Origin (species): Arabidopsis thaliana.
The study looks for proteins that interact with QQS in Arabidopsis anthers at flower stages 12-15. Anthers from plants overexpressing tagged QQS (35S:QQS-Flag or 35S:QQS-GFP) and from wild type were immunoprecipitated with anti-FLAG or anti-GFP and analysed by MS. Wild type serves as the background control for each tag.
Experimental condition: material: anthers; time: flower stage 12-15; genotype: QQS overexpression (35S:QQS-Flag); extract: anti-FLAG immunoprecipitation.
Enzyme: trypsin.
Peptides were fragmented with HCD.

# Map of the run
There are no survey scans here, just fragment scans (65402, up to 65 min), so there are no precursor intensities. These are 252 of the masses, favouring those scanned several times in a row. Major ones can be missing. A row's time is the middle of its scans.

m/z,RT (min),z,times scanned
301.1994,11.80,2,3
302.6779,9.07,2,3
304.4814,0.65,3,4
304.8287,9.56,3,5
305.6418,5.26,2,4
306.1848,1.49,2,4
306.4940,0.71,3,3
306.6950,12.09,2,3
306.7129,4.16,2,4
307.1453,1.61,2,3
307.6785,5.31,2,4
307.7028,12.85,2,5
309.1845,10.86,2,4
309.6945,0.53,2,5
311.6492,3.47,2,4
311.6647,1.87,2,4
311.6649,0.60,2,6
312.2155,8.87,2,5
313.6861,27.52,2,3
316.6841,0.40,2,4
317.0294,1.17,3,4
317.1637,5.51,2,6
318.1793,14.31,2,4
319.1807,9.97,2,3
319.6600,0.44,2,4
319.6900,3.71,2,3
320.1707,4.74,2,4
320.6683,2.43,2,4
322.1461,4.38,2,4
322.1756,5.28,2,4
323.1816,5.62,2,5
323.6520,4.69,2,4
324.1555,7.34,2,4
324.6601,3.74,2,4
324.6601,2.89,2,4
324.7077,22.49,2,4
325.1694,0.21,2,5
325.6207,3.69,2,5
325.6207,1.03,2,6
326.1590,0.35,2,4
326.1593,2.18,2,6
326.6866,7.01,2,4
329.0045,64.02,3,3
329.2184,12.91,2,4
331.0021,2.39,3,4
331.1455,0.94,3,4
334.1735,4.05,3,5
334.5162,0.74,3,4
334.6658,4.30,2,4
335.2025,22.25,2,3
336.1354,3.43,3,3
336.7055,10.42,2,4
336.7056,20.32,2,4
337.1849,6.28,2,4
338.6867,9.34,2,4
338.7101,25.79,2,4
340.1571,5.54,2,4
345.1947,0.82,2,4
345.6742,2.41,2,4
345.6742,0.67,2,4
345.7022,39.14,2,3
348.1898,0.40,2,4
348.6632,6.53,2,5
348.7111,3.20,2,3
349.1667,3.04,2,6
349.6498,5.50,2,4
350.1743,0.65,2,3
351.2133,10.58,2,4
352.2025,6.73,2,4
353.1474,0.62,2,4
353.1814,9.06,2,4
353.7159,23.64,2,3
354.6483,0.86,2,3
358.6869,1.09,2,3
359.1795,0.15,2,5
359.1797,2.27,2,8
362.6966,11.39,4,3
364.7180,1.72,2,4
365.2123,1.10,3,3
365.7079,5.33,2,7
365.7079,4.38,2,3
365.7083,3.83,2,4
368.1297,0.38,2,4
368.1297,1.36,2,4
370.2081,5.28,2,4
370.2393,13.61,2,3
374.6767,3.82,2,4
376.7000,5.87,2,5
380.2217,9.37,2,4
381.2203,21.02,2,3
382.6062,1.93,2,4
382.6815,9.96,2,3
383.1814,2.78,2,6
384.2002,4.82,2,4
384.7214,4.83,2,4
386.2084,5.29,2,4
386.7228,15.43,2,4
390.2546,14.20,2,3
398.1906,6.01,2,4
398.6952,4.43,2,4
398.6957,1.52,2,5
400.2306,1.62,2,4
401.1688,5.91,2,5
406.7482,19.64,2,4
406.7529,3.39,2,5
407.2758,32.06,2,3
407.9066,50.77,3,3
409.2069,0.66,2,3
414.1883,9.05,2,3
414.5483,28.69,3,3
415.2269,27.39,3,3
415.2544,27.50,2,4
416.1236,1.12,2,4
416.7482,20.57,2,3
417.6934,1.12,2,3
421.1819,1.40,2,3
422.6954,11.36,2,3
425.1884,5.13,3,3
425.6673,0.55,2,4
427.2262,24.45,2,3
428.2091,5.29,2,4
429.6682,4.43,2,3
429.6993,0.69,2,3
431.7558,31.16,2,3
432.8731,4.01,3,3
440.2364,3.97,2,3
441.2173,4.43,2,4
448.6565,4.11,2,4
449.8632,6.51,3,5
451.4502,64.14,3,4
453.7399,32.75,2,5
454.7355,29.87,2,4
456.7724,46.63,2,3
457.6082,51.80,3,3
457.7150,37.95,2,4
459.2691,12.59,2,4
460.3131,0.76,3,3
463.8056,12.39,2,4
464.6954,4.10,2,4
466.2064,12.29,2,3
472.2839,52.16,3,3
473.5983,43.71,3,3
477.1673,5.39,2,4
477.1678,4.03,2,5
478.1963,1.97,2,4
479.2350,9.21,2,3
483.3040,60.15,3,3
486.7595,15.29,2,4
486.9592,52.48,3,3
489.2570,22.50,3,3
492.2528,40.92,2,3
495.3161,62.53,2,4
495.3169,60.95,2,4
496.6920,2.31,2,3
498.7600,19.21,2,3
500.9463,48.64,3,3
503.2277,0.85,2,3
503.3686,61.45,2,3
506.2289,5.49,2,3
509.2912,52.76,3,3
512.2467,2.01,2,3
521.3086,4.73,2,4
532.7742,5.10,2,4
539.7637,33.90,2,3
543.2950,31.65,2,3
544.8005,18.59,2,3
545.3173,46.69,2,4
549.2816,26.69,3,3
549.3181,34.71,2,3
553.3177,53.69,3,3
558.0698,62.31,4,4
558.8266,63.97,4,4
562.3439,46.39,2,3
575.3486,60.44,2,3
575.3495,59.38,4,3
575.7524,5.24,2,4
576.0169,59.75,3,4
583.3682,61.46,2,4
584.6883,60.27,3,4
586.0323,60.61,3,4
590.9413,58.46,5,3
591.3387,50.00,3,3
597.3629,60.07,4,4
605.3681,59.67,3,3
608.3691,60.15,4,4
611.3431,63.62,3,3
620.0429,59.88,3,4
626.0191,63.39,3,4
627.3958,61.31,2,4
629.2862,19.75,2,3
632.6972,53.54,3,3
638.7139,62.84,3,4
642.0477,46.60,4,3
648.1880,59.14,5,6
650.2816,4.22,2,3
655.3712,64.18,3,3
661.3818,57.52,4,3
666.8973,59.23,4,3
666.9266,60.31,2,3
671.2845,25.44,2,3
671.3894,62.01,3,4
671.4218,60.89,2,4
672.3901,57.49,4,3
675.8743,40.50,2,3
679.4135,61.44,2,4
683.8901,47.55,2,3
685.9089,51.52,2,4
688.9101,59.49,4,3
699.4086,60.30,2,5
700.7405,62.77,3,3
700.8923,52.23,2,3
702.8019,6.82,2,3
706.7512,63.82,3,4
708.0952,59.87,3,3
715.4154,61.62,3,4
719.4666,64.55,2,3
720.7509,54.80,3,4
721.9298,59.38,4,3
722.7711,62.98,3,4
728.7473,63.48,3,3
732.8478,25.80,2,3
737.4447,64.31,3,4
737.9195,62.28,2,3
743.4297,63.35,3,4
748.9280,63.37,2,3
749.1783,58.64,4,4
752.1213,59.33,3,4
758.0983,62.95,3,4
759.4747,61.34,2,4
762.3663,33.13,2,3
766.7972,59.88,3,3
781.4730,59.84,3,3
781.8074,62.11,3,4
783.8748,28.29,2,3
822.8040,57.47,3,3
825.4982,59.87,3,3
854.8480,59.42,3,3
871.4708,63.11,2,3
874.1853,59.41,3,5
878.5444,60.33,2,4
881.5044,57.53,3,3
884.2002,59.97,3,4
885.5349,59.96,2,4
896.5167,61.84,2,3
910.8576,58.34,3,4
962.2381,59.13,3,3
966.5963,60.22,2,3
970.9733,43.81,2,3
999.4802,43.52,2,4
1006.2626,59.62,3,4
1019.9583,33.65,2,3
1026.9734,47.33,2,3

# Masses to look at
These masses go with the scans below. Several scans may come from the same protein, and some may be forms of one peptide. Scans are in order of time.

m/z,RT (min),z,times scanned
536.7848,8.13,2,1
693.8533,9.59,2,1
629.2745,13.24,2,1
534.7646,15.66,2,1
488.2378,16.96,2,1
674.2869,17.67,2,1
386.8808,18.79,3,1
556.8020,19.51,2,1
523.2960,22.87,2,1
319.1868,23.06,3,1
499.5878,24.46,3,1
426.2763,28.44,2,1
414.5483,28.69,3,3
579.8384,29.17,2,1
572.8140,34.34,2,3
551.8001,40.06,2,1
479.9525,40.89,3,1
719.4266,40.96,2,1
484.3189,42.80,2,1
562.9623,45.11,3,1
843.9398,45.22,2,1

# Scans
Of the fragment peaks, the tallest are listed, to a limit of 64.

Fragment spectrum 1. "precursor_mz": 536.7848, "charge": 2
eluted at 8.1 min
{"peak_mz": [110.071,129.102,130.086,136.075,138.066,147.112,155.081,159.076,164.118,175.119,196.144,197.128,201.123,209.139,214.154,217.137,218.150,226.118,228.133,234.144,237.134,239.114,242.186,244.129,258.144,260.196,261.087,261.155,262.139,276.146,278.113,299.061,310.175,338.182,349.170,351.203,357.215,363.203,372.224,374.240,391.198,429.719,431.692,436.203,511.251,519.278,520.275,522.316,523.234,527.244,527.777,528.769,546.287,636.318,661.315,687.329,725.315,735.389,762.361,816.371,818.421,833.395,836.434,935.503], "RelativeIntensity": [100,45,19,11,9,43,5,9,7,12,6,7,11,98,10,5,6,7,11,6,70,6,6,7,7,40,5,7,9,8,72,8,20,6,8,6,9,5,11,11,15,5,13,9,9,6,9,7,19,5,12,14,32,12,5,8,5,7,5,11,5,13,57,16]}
Putative peptide: HVTVISSSDK
Certainty: 99%
Peak labels:
ion	m/z
immonium H	110.07
a2	209.14
b2	237.13
y8	836.43
y1-H2O	129.10
y1	147.11
y5	523.23
y1-NH3	130.09
y9	935.50
p-H2O^2	527.78
y6	636.32
int. VT	201.12
y2	262.14
y4	436.20
y3	349.17
y7	735.39
y2-H2O	244.13
b3	338.18
y8-H2O	818.42

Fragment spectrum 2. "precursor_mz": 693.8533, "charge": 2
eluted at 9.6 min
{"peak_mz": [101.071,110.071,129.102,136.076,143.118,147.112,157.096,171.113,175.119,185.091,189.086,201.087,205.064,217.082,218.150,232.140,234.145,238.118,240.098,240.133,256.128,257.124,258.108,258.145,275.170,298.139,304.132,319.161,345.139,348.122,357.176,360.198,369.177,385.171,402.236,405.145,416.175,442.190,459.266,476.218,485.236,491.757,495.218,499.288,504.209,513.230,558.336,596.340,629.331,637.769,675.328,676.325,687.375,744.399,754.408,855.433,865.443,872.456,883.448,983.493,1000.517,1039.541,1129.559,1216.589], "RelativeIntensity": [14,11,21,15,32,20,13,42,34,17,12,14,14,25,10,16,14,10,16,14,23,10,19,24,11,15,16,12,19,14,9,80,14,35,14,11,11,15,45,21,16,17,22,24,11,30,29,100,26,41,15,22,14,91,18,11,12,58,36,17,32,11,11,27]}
Putative peptide: VASEQQGEVVGQR
Certainty: 99%
Peak labels:
ion	m/z
y7	744.40
y3	360.20
y8	872.46
y4	459.27
b2	171.11
y1	175.12
y9	1000.52
a2	143.12
y5	558.34
y11	1216.59
int. SE	217.08
b3	258.15
int. VG-CO	129.10
int. EQ	258.11
int. SEQ	345.14
y9-H2O^2	491.76
y9-NH3	983.49
int. EQ-H2O	240.10
b3-H2O	240.13
y6	687.38
immonium Q	101.07
b4-H2O	369.18
int. VG	157.10
int. SE-CO	189.09
y8-NH3	855.43
int. ASEQ	416.18
y10	1129.56
int. QQ	257.12

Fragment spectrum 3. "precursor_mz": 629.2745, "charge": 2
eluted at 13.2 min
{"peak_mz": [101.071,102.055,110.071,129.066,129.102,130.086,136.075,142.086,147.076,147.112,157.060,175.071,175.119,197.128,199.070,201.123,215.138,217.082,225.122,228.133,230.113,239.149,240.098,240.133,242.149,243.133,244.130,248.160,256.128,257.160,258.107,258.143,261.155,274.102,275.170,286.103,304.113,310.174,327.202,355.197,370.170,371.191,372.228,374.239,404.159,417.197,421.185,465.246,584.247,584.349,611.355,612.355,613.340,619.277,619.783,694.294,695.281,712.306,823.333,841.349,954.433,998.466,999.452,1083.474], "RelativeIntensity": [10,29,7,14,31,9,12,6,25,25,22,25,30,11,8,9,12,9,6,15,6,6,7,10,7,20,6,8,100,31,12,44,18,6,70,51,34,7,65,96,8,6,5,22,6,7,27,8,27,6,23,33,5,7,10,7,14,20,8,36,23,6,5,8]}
Putative peptide: SSELEQYC(cam)NK
Certainty: 99%
Peak labels:
ion	m/z
b3-H2O	286.10
y6	841.35
b3	304.11
y1-H2O	129.10
immonium E	102.06
y4	584.25
y3	421.19
a2	147.08
y1	147.11
b2	175.07
y7	954.43
b2-H2O	157.06
y5	712.31
y2	261.16
y5-NH3	695.28
immonium Y	136.08
immonium Q	101.07
y1-NH3	130.09
y6-H2O	823.33
y8	1083.47
b4	417.20
y2-NH3	244.13
y3-NH3	404.16
int. LEQ	371.19

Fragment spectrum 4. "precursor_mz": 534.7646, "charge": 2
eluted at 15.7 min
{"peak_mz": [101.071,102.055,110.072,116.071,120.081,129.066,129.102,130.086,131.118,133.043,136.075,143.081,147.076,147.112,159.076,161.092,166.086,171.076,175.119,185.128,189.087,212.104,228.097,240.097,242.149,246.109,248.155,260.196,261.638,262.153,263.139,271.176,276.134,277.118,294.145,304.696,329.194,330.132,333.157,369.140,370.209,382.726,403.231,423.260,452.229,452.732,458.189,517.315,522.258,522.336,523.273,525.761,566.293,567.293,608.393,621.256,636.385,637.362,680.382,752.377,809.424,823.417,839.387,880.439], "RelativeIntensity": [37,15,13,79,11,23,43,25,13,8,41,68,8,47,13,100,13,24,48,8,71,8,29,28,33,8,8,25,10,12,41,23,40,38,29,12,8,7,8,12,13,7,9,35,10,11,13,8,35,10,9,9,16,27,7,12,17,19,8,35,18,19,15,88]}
Putative peptide: STGADDVYIK
Certainty: 99%
Peak labels:
ion	m/z
a2	161.09
y8	880.44
b2	189.09
y1	147.11
y1-H2O	129.10
immonium Y	136.08
y6	752.38
y3	423.26
b3-H2O	228.10
y2	260.20
y1-NH3	130.09
b2-H2O	171.08
y7	823.42
p-H2O^2	525.76
b3	246.11

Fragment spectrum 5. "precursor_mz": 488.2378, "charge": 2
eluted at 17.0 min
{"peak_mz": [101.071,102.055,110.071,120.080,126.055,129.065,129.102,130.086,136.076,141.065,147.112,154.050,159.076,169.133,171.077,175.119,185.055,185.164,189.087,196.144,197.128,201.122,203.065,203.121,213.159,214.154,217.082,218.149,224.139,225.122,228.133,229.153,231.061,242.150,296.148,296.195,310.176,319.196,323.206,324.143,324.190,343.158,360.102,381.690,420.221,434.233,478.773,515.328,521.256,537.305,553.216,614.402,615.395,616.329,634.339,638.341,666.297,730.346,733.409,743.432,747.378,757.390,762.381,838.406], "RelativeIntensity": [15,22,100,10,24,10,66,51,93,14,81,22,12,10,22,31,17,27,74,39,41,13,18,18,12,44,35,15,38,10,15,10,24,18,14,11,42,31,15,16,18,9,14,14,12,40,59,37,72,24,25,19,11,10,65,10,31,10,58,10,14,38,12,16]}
Putative peptide: HWDNLYK
Certainty: 99%
Peak labels:
ion	m/z
immonium H	110.07
immonium Y	136.08
y1	147.11
y1-H2O	129.10
y1-NH3	130.09
y2	310.18
b5	666.30
b4	553.22
y4	537.31
y6	838.41
b2	324.14
a2	296.15
int. DNL	343.16
Apparently also in the isolation window: QLVLSDTAK (2+), giving y2 218.15, b2 242.15, y3 319.20, y5 521.26, y6 634.34, y7 733.41

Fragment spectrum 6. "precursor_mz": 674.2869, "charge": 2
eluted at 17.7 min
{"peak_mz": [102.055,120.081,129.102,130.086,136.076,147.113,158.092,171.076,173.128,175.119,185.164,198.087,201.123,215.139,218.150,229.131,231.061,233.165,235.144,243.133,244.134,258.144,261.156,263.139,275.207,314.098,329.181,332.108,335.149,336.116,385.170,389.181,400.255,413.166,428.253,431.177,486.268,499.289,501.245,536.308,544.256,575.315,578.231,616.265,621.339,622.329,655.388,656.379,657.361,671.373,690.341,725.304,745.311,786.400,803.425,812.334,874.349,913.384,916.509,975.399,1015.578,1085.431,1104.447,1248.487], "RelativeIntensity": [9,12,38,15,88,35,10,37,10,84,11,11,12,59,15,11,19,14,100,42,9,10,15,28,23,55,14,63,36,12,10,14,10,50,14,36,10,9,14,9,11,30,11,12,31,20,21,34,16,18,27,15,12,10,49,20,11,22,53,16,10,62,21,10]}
Putative peptide: VYGDTSFQDC(cam)R
Certainty: 99%
Peak labels:
ion	m/z
a2	235.14
immonium Y	136.08
y1	175.12
y9	1085.43
y2	335.15
b2	263.14
y7	913.38
y6	812.33
y5	725.30
immonium F	120.08
int. YGD	336.12
y4	578.23
y1-NH3	158.09
y10	1248.49
Apparently also in the isolation window: DDTVILDGAGDKK (2+), giving y1 147.11, b2 231.06, y2 275.21, b3 332.11, b4 431.18, b5 544.26, y6 575.32, y7 690.34, y8 803.43, y9 916.51, y10 1015.58

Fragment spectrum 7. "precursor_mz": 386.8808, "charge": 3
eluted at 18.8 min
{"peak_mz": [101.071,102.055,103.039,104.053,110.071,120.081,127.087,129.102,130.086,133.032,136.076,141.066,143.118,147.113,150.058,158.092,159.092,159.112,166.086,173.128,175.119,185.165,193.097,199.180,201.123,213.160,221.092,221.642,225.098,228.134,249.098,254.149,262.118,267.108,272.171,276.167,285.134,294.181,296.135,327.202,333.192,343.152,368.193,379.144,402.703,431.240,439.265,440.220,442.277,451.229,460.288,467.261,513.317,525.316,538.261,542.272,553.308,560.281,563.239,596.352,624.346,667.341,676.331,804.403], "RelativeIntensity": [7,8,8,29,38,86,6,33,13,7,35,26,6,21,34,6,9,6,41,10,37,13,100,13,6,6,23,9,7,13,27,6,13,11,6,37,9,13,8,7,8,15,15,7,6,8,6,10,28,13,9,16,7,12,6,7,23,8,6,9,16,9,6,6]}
Putative peptide: LLQHYIDTR
Certainty: 95%
Peak labels:
ion	m/z
immonium H	110.07
y2	276.17
y1	175.12
immonium Y	136.08
a2	199.18
y5	667.34
immonium Q	101.07
y1-NH3	158.09
y6^2	402.70
y6	804.40

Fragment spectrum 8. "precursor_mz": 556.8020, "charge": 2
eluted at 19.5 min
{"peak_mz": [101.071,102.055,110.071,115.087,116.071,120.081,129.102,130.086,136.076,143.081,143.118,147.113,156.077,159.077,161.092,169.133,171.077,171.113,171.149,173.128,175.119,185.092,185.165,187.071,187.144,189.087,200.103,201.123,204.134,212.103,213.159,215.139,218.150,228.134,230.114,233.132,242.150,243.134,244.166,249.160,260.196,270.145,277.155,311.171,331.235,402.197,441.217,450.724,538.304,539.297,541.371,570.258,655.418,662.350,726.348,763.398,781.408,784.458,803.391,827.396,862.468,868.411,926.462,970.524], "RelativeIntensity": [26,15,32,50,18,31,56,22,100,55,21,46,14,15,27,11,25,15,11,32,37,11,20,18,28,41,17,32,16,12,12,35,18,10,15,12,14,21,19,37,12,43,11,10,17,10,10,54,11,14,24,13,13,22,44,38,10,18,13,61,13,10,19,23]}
Putative peptide: AAGEENPLLAK
Certainty: 99%
Peak labels:
ion	m/z
y1-H2O	129.10
b2	143.08
a2	115.09
y1	147.11
y2-NH3	201.12
y5	541.37
y9	970.52
y1-NH3	130.09
y7	784.46
y2	218.15
y3	331.24
b3	200.10
immonium E	102.06
y6	655.42

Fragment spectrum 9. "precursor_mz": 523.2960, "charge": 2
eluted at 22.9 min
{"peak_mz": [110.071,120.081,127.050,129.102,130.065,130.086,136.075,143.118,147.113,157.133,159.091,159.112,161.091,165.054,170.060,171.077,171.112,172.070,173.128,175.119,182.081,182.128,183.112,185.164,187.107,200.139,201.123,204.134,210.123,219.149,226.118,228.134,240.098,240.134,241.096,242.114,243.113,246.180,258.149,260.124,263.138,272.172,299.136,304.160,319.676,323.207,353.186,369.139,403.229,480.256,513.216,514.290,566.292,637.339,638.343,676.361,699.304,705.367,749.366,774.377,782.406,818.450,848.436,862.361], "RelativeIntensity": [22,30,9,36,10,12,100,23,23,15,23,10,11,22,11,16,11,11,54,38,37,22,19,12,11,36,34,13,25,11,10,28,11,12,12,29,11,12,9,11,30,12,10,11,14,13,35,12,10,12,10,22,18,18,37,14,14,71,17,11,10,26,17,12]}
Putative peptide: QVLPQGTFR
Certainty: 95%
Peak labels:
ion	m/z
y6	705.37
y1	175.12
a2	200.14
y6^2	353.19
immonium F	120.08
b2	228.13
y7	818.45
b2-H2O	210.12
p-H2O^2	514.29
b3-H2O	323.21
y4	480.26

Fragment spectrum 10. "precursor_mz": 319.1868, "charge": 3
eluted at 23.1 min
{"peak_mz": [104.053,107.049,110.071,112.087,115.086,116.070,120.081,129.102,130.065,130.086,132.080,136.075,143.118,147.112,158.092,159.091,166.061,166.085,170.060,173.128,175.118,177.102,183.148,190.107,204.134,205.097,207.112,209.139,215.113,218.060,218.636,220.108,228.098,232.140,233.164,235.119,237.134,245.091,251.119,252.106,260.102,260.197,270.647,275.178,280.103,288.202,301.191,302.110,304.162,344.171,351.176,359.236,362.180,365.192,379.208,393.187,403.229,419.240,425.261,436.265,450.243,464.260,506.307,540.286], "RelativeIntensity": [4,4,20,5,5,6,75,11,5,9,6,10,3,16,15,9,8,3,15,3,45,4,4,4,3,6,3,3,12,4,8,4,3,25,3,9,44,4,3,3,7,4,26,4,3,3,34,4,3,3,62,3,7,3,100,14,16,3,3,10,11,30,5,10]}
Putative peptide: VHNLIFGR
Certainty: 98%
Peak labels:
ion	m/z
y3	379.21
immonium F	120.08
b3	351.18
y1	175.12
b2	237.13
b4	464.26
y2	232.14
immonium H	110.07
y1-NH3	158.09
y2-NH3	215.11
a4	436.27
y3-NH3	362.18
int. FG	205.10
immonium R-NH3	112.09
y3^2	190.11
int. FG-CO	177.10
int. HN	252.11
int. HNL	365.19
a2	209.14

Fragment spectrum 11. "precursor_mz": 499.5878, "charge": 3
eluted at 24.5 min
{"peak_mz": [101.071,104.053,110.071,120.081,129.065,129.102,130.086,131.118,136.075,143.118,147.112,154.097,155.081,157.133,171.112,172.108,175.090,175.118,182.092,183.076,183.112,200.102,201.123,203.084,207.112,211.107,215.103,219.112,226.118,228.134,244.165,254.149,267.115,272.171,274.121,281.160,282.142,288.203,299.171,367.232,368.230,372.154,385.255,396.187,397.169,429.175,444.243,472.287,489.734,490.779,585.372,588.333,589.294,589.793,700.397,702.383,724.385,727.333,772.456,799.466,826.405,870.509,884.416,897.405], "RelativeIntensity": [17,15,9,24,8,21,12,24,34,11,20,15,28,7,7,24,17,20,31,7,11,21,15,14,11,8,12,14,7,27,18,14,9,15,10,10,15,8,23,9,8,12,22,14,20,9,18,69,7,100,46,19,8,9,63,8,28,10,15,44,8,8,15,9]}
Putative peptide: MAVQQLVDEHQAK
Certainty: 90%
Peak labels:
ion	m/z
y1-H2O	129.10
y1	147.11
a2	175.09
immonium Q	101.07
y2-NH3	201.12
immonium M	104.05
b2	203.08
y1-NH3	130.09
y6	727.33
immonium H	110.07
y10-NH3^2	589.79
y10-H2O^2	589.29
y7	826.41
Apparently also in the isolation window: QAVDISPLR (2+), giving y1 175.12, b2 200.10, y2 288.20, b3 299.17, y3 385.26, y4 472.29, y5 585.37, y6 700.40, y7 799.47, y8 870.51

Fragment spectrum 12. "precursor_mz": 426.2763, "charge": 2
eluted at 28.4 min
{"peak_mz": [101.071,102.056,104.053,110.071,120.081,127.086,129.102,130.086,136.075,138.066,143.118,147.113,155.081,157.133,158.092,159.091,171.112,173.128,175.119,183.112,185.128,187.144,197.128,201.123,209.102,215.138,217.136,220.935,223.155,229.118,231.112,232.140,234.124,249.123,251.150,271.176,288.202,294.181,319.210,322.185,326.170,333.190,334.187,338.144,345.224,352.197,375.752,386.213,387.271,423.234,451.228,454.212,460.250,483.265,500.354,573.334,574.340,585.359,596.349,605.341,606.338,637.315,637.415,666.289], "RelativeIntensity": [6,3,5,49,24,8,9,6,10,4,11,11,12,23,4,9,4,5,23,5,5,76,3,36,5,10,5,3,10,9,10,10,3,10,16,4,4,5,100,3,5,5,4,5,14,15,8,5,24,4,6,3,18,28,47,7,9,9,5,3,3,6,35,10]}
Putative peptide: HLTLVIR
Certainty: 45%
Alternative assignments: HLTIVIR (confidence 45%)
Peak labels (best match):
ion	m/z
immonium H	110.07
y4	500.35
y3	387.27
y1	175.12
b2	251.15
b3	352.20
a2	223.16
b3-H2O	334.19
y2	288.20
y2-NH3	271.18
y1-NH3	158.09

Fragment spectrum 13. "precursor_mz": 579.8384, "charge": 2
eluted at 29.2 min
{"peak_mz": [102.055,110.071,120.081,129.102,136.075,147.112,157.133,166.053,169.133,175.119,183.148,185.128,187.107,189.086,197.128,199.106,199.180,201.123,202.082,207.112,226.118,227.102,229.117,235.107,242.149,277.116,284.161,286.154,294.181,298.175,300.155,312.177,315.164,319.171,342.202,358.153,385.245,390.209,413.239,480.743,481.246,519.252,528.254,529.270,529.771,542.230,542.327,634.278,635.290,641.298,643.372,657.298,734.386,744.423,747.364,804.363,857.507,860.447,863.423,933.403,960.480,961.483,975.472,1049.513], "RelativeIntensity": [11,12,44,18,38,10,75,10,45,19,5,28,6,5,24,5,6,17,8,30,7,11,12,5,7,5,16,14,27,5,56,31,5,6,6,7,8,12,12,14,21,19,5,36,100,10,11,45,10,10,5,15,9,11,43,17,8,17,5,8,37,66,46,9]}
Putative peptide: STILTTPLNAK
Certainty: 80%
Alternative assignments: STLLTTPINAK (confidence 5%)
Peak labels (best match):
ion	m/z
y1-H2O	129.10
y2-NH3	201.12
b3-H2O	284.16
y7	744.42
y5	542.33
y1	147.11
y8	857.51
y3-NH3	315.16
y6	643.37
b2	189.09
Apparently also in the isolation window: HGYIGEFEYVDDHR (3+), giving y1 175.12, y2 312.18, b3 358.15, b5 528.25, y4 542.23, y5 641.30, b6 657.30, b7 804.36, b8 933.40

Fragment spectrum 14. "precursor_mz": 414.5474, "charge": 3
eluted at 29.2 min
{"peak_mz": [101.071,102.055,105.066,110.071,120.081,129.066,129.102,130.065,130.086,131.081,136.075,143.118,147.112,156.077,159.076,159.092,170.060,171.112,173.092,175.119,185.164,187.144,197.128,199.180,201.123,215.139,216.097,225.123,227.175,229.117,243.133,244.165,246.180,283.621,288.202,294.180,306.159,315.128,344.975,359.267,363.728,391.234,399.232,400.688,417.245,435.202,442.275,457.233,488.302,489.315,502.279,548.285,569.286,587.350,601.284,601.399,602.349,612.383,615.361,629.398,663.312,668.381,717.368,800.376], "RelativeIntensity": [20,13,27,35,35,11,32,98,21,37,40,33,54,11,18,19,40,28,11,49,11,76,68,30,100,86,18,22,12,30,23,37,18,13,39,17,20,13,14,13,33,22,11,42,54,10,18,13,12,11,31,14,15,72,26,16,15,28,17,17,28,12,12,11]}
Putative peptide: SQLLHDIEMR
Certainty: 90%
Peak labels:
ion	m/z
y1	175.12
y6^2	400.69
immonium H	110.07
y5	663.31
immonium Q	101.07
y2	306.16
b2	216.10
y9-NH3^2	569.29
y4	548.29
immonium E	102.06
y7^2	457.23
y6	800.38
y3	435.20

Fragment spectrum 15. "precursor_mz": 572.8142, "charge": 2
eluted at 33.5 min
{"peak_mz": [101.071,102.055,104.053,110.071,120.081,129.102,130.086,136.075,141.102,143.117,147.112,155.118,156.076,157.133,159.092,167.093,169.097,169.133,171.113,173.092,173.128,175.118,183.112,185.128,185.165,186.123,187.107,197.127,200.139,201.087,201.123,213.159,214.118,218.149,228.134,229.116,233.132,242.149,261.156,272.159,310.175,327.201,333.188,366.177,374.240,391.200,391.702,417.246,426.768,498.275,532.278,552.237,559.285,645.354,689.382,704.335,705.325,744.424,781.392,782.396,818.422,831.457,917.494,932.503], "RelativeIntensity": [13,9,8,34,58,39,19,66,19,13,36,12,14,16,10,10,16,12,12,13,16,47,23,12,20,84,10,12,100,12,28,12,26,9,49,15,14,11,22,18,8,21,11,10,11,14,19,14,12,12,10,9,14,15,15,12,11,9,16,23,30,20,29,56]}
Putative peptide: NLVESLDINK
Certainty: 99%
Peak labels:
ion	m/z
a2	200.14
b2	228.13
y1-H2O	129.10
y1	147.11
y7	818.42
y8	917.49
y2	261.16
b3	327.20
y1-NH3	130.09
y6	689.38
y3	374.24
immonium E	102.06
b3-NH3	310.18

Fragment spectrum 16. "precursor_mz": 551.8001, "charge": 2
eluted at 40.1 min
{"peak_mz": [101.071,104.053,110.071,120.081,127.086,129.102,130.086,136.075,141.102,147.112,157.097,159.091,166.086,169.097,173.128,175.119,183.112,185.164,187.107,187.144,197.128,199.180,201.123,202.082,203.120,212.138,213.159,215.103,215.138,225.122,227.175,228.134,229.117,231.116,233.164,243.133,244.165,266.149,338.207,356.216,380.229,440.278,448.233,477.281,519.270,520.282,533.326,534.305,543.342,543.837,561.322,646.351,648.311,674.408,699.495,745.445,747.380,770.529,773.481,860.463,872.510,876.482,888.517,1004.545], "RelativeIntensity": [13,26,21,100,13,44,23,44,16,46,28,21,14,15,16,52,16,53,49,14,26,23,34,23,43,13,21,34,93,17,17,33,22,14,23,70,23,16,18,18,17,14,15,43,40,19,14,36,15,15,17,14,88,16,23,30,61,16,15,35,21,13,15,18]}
Putative peptide: ELLVEALC(cam)R
Certainty: 99%
Peak labels:
ion	m/z
a2	215.14
y5	648.31
b2	243.13
y6	747.38
y1	175.12
y4	519.27
y7	860.46
b3	356.22
b3-H2O	338.21
b2-H2O	225.12
y3	448.23

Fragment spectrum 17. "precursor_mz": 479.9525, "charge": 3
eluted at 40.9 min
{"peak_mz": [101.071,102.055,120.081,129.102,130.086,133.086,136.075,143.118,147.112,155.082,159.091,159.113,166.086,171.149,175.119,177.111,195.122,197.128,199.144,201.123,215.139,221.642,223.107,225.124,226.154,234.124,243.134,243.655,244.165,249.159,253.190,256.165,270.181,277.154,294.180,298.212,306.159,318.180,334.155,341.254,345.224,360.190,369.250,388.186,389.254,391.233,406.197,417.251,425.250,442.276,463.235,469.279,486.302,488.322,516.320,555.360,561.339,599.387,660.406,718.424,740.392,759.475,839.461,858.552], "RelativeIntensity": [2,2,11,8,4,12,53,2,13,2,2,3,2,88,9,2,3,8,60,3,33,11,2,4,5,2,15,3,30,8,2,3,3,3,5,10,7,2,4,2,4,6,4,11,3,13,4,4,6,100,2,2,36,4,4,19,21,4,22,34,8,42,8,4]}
Putative peptide: KPDALTNVLPTLR
Certainty: 90%
Peak labels:
ion	m/z
y4	486.30
y1	175.12
b7	740.39
b8	839.46
b2	226.15
y5	599.39
y4^2	243.66
y3	389.25
y4-NH3	469.28
Apparently also in the isolation window: ELYLPGLR (2+), giving b2 243.13, y3 345.22, b3 406.20, y4 442.28, y5 555.36, y6 718.42

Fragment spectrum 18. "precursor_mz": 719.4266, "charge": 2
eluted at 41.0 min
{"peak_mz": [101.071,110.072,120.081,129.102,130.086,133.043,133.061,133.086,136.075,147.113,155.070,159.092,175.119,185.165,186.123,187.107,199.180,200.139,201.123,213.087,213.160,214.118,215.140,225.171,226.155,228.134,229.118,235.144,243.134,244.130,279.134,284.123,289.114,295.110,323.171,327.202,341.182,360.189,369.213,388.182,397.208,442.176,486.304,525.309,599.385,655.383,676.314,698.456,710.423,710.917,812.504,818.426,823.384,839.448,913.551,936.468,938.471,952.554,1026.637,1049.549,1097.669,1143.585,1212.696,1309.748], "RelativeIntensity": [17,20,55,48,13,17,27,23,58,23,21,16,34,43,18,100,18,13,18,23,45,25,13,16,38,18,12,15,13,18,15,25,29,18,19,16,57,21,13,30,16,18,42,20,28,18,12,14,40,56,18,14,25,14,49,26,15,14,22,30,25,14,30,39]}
Same neutral mass as scan 17, at another charge and at about the same time. Shared peaks include scan 17's b2, b8, y1, y4 and y5.
Putative peptide: KPDALTNVLPTLR
Certainty: 99%
Peak labels:
ion	m/z
b3	341.18
p-NH3^2	710.92
y8	913.55
y4	486.30
p-H2O^2	710.42
y12	1309.75
b2	226.16
y1	175.12
y11	1212.70
y5	599.39
int. PDA	284.12
y10	1097.67
y9	1026.64
b5	525.31
b3-H2O	323.17
y7	812.50
y12^2	655.38
int. NVL	327.20
int. PDAL	397.21
b9	952.55
b8	839.45
y6	698.46

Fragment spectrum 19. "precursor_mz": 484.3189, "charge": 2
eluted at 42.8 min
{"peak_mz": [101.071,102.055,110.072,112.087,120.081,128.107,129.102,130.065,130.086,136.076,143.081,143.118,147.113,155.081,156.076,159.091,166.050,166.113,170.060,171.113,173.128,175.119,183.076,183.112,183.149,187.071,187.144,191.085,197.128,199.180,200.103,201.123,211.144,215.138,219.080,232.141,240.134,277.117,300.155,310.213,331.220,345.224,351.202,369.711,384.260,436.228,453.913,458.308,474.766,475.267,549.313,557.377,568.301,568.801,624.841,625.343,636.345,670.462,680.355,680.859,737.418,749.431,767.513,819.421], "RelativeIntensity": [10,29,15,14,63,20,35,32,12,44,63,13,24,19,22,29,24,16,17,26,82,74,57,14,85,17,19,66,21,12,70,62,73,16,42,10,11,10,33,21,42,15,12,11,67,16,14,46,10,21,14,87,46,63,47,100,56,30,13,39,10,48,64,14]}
Putative peptide: VTPLVILGR
Certainty: 99%
Peak labels:
ion	m/z
y5	557.38
a2	173.13
y1	175.12
y7^2	384.26
y7	767.51
b2	201.12
y4	458.31
y6	670.46
int. PLV	310.21
y3	345.22
immonium R-NH3	112.09
b2-H2O	183.11
y2	232.14

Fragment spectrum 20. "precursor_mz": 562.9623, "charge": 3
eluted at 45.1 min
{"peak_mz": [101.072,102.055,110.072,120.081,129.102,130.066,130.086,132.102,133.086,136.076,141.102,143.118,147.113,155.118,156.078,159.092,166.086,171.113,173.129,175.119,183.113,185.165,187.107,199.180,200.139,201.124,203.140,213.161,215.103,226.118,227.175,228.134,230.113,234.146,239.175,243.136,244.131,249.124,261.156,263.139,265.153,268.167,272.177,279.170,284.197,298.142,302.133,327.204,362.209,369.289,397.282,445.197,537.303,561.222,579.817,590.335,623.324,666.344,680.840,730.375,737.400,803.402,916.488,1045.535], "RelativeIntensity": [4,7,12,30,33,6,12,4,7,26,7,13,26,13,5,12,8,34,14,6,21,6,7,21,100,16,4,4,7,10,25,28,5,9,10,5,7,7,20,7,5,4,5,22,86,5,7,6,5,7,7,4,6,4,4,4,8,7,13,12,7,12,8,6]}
Putative peptide: NLVDSLELHEYINK
Certainty: 99%
Peak labels:
ion	m/z
a2	200.14
y1-H2O	129.10
b2	228.13
y1	147.11
immonium Y	136.08
y2	261.16
y11^2	680.84
y12^2	730.38
y1-NH3	130.09
immonium H	110.07
y6	803.40
y10^2	623.32
y7	916.49
y2-NH3	244.13
y5	666.34
int. VDS	302.13
immonium E	102.06
y8	1045.54
b3	327.20
y4	537.30

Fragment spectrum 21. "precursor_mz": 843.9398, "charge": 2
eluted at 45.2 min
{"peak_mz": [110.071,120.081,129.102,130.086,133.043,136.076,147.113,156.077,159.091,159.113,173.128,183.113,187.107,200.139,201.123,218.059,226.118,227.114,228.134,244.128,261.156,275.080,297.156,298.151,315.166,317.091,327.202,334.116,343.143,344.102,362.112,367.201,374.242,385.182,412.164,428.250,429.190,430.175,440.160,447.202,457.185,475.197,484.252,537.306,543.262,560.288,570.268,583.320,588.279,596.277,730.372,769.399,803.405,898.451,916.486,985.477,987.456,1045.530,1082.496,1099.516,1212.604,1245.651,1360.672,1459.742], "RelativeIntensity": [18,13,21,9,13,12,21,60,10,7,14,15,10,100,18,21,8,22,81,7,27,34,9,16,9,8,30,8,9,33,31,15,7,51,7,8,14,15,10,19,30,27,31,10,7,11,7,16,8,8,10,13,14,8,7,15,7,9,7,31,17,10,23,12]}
The same neutral mass as scan 20, in a different charge state and at about the same time. Recurring here: scan 20's b3, y1, y2, y4, y6, y7, y8 and y12^2.
Putative peptide: NLVDSLELHEYINK
Certainty: 99%
Peak labels:
ion	m/z
a2	200.14
b2	228.13
b3	327.20
y2	261.16
y11	1360.67
y1-H2O	129.10
y1	147.11
immonium H	110.07
y6	803.41
y12	1459.74
immonium Y	136.08
y4	537.31
y12^2	730.37
y10	1245.65
y8	1045.53
y1-NH3	130.09
y7	916.49
y2-NH3	244.13
y3	374.24

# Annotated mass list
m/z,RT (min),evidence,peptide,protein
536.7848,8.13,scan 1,HVTVISSSDK,CAD4
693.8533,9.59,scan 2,VASEQQGEVVGQR,CRWN1
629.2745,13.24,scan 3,SSELEQYC(cam)NK,CAD4
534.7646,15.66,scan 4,STGADDVYIK,CAD4
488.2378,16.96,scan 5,HWDNLYK,F15H11.2
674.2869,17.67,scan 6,VYGDTSFQDC(cam)R,VPS51
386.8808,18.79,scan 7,LLQHYIDTR,VPS51
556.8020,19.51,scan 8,AAGEENPLLAK,a variant or close relative of F15H11.2
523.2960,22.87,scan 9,QVLPQGTFR,VPS51
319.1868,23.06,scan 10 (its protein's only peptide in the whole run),VHNLIFGR,ORP3A (or a close relative) (rests on one peptide)
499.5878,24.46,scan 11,MAVQQLVDEHQAK,CRWN1
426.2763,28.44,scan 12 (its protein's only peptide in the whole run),HLTLVIR (I or L uncertain),ADP-ribosyl cyclase/cyclic ADP-ribose hydrolase (A0A346XQA4) (rests on one peptide)
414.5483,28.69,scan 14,SQLLHDIEMR,CRWN1
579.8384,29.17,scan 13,STILTTPLNAK (I or L uncertain),UGT73B1 (or a close relative)
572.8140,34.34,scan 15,NLVESLDINK,a variant or close relative of F15H11.2
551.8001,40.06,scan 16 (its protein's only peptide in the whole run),ELLVEALC(cam)R,TFIIS (rests on one peptide)
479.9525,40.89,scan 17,KPDALTNVLPTLR,F15H11.2
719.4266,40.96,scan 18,KPDALTNVLPTLR,F15H11.2
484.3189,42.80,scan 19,VTPLVILGR,CAD4
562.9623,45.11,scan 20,NLVDSLELHEYINK,F15H11.2
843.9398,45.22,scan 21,NLVDSLELHEYINK,F15H11.2

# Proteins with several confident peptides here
- Scans 1, 3, 4 and 19: 4 peptides of Cinnamyl alcohol dehydrogenase 4 (CAD4, P48523). These scans cover residues 32-41, 108-117, 207-216 and 285-293 of its 365 residues.
- Scans 2, 11 and 14: 3 peptides of Protein CROWDED NUCLEI 1 (CRWN1, F4HRT5). These scans cover residues 336-348, 605-614 and 999-1011 of its 1132 residues.
- Scans 5, 8, 15, 17, 18, 20 and 21: 5 peptides of At1g70770 (F15H11.2, Q9S791) or of its close relatives.
- Scans 6, 7 and 9: 3 peptides of Vacuolar protein sorting-associated protein 51 homolog (VPS51, Q0WQ75). These scans cover residues 192-202, 557-565 and 611-619 of its 780 residues.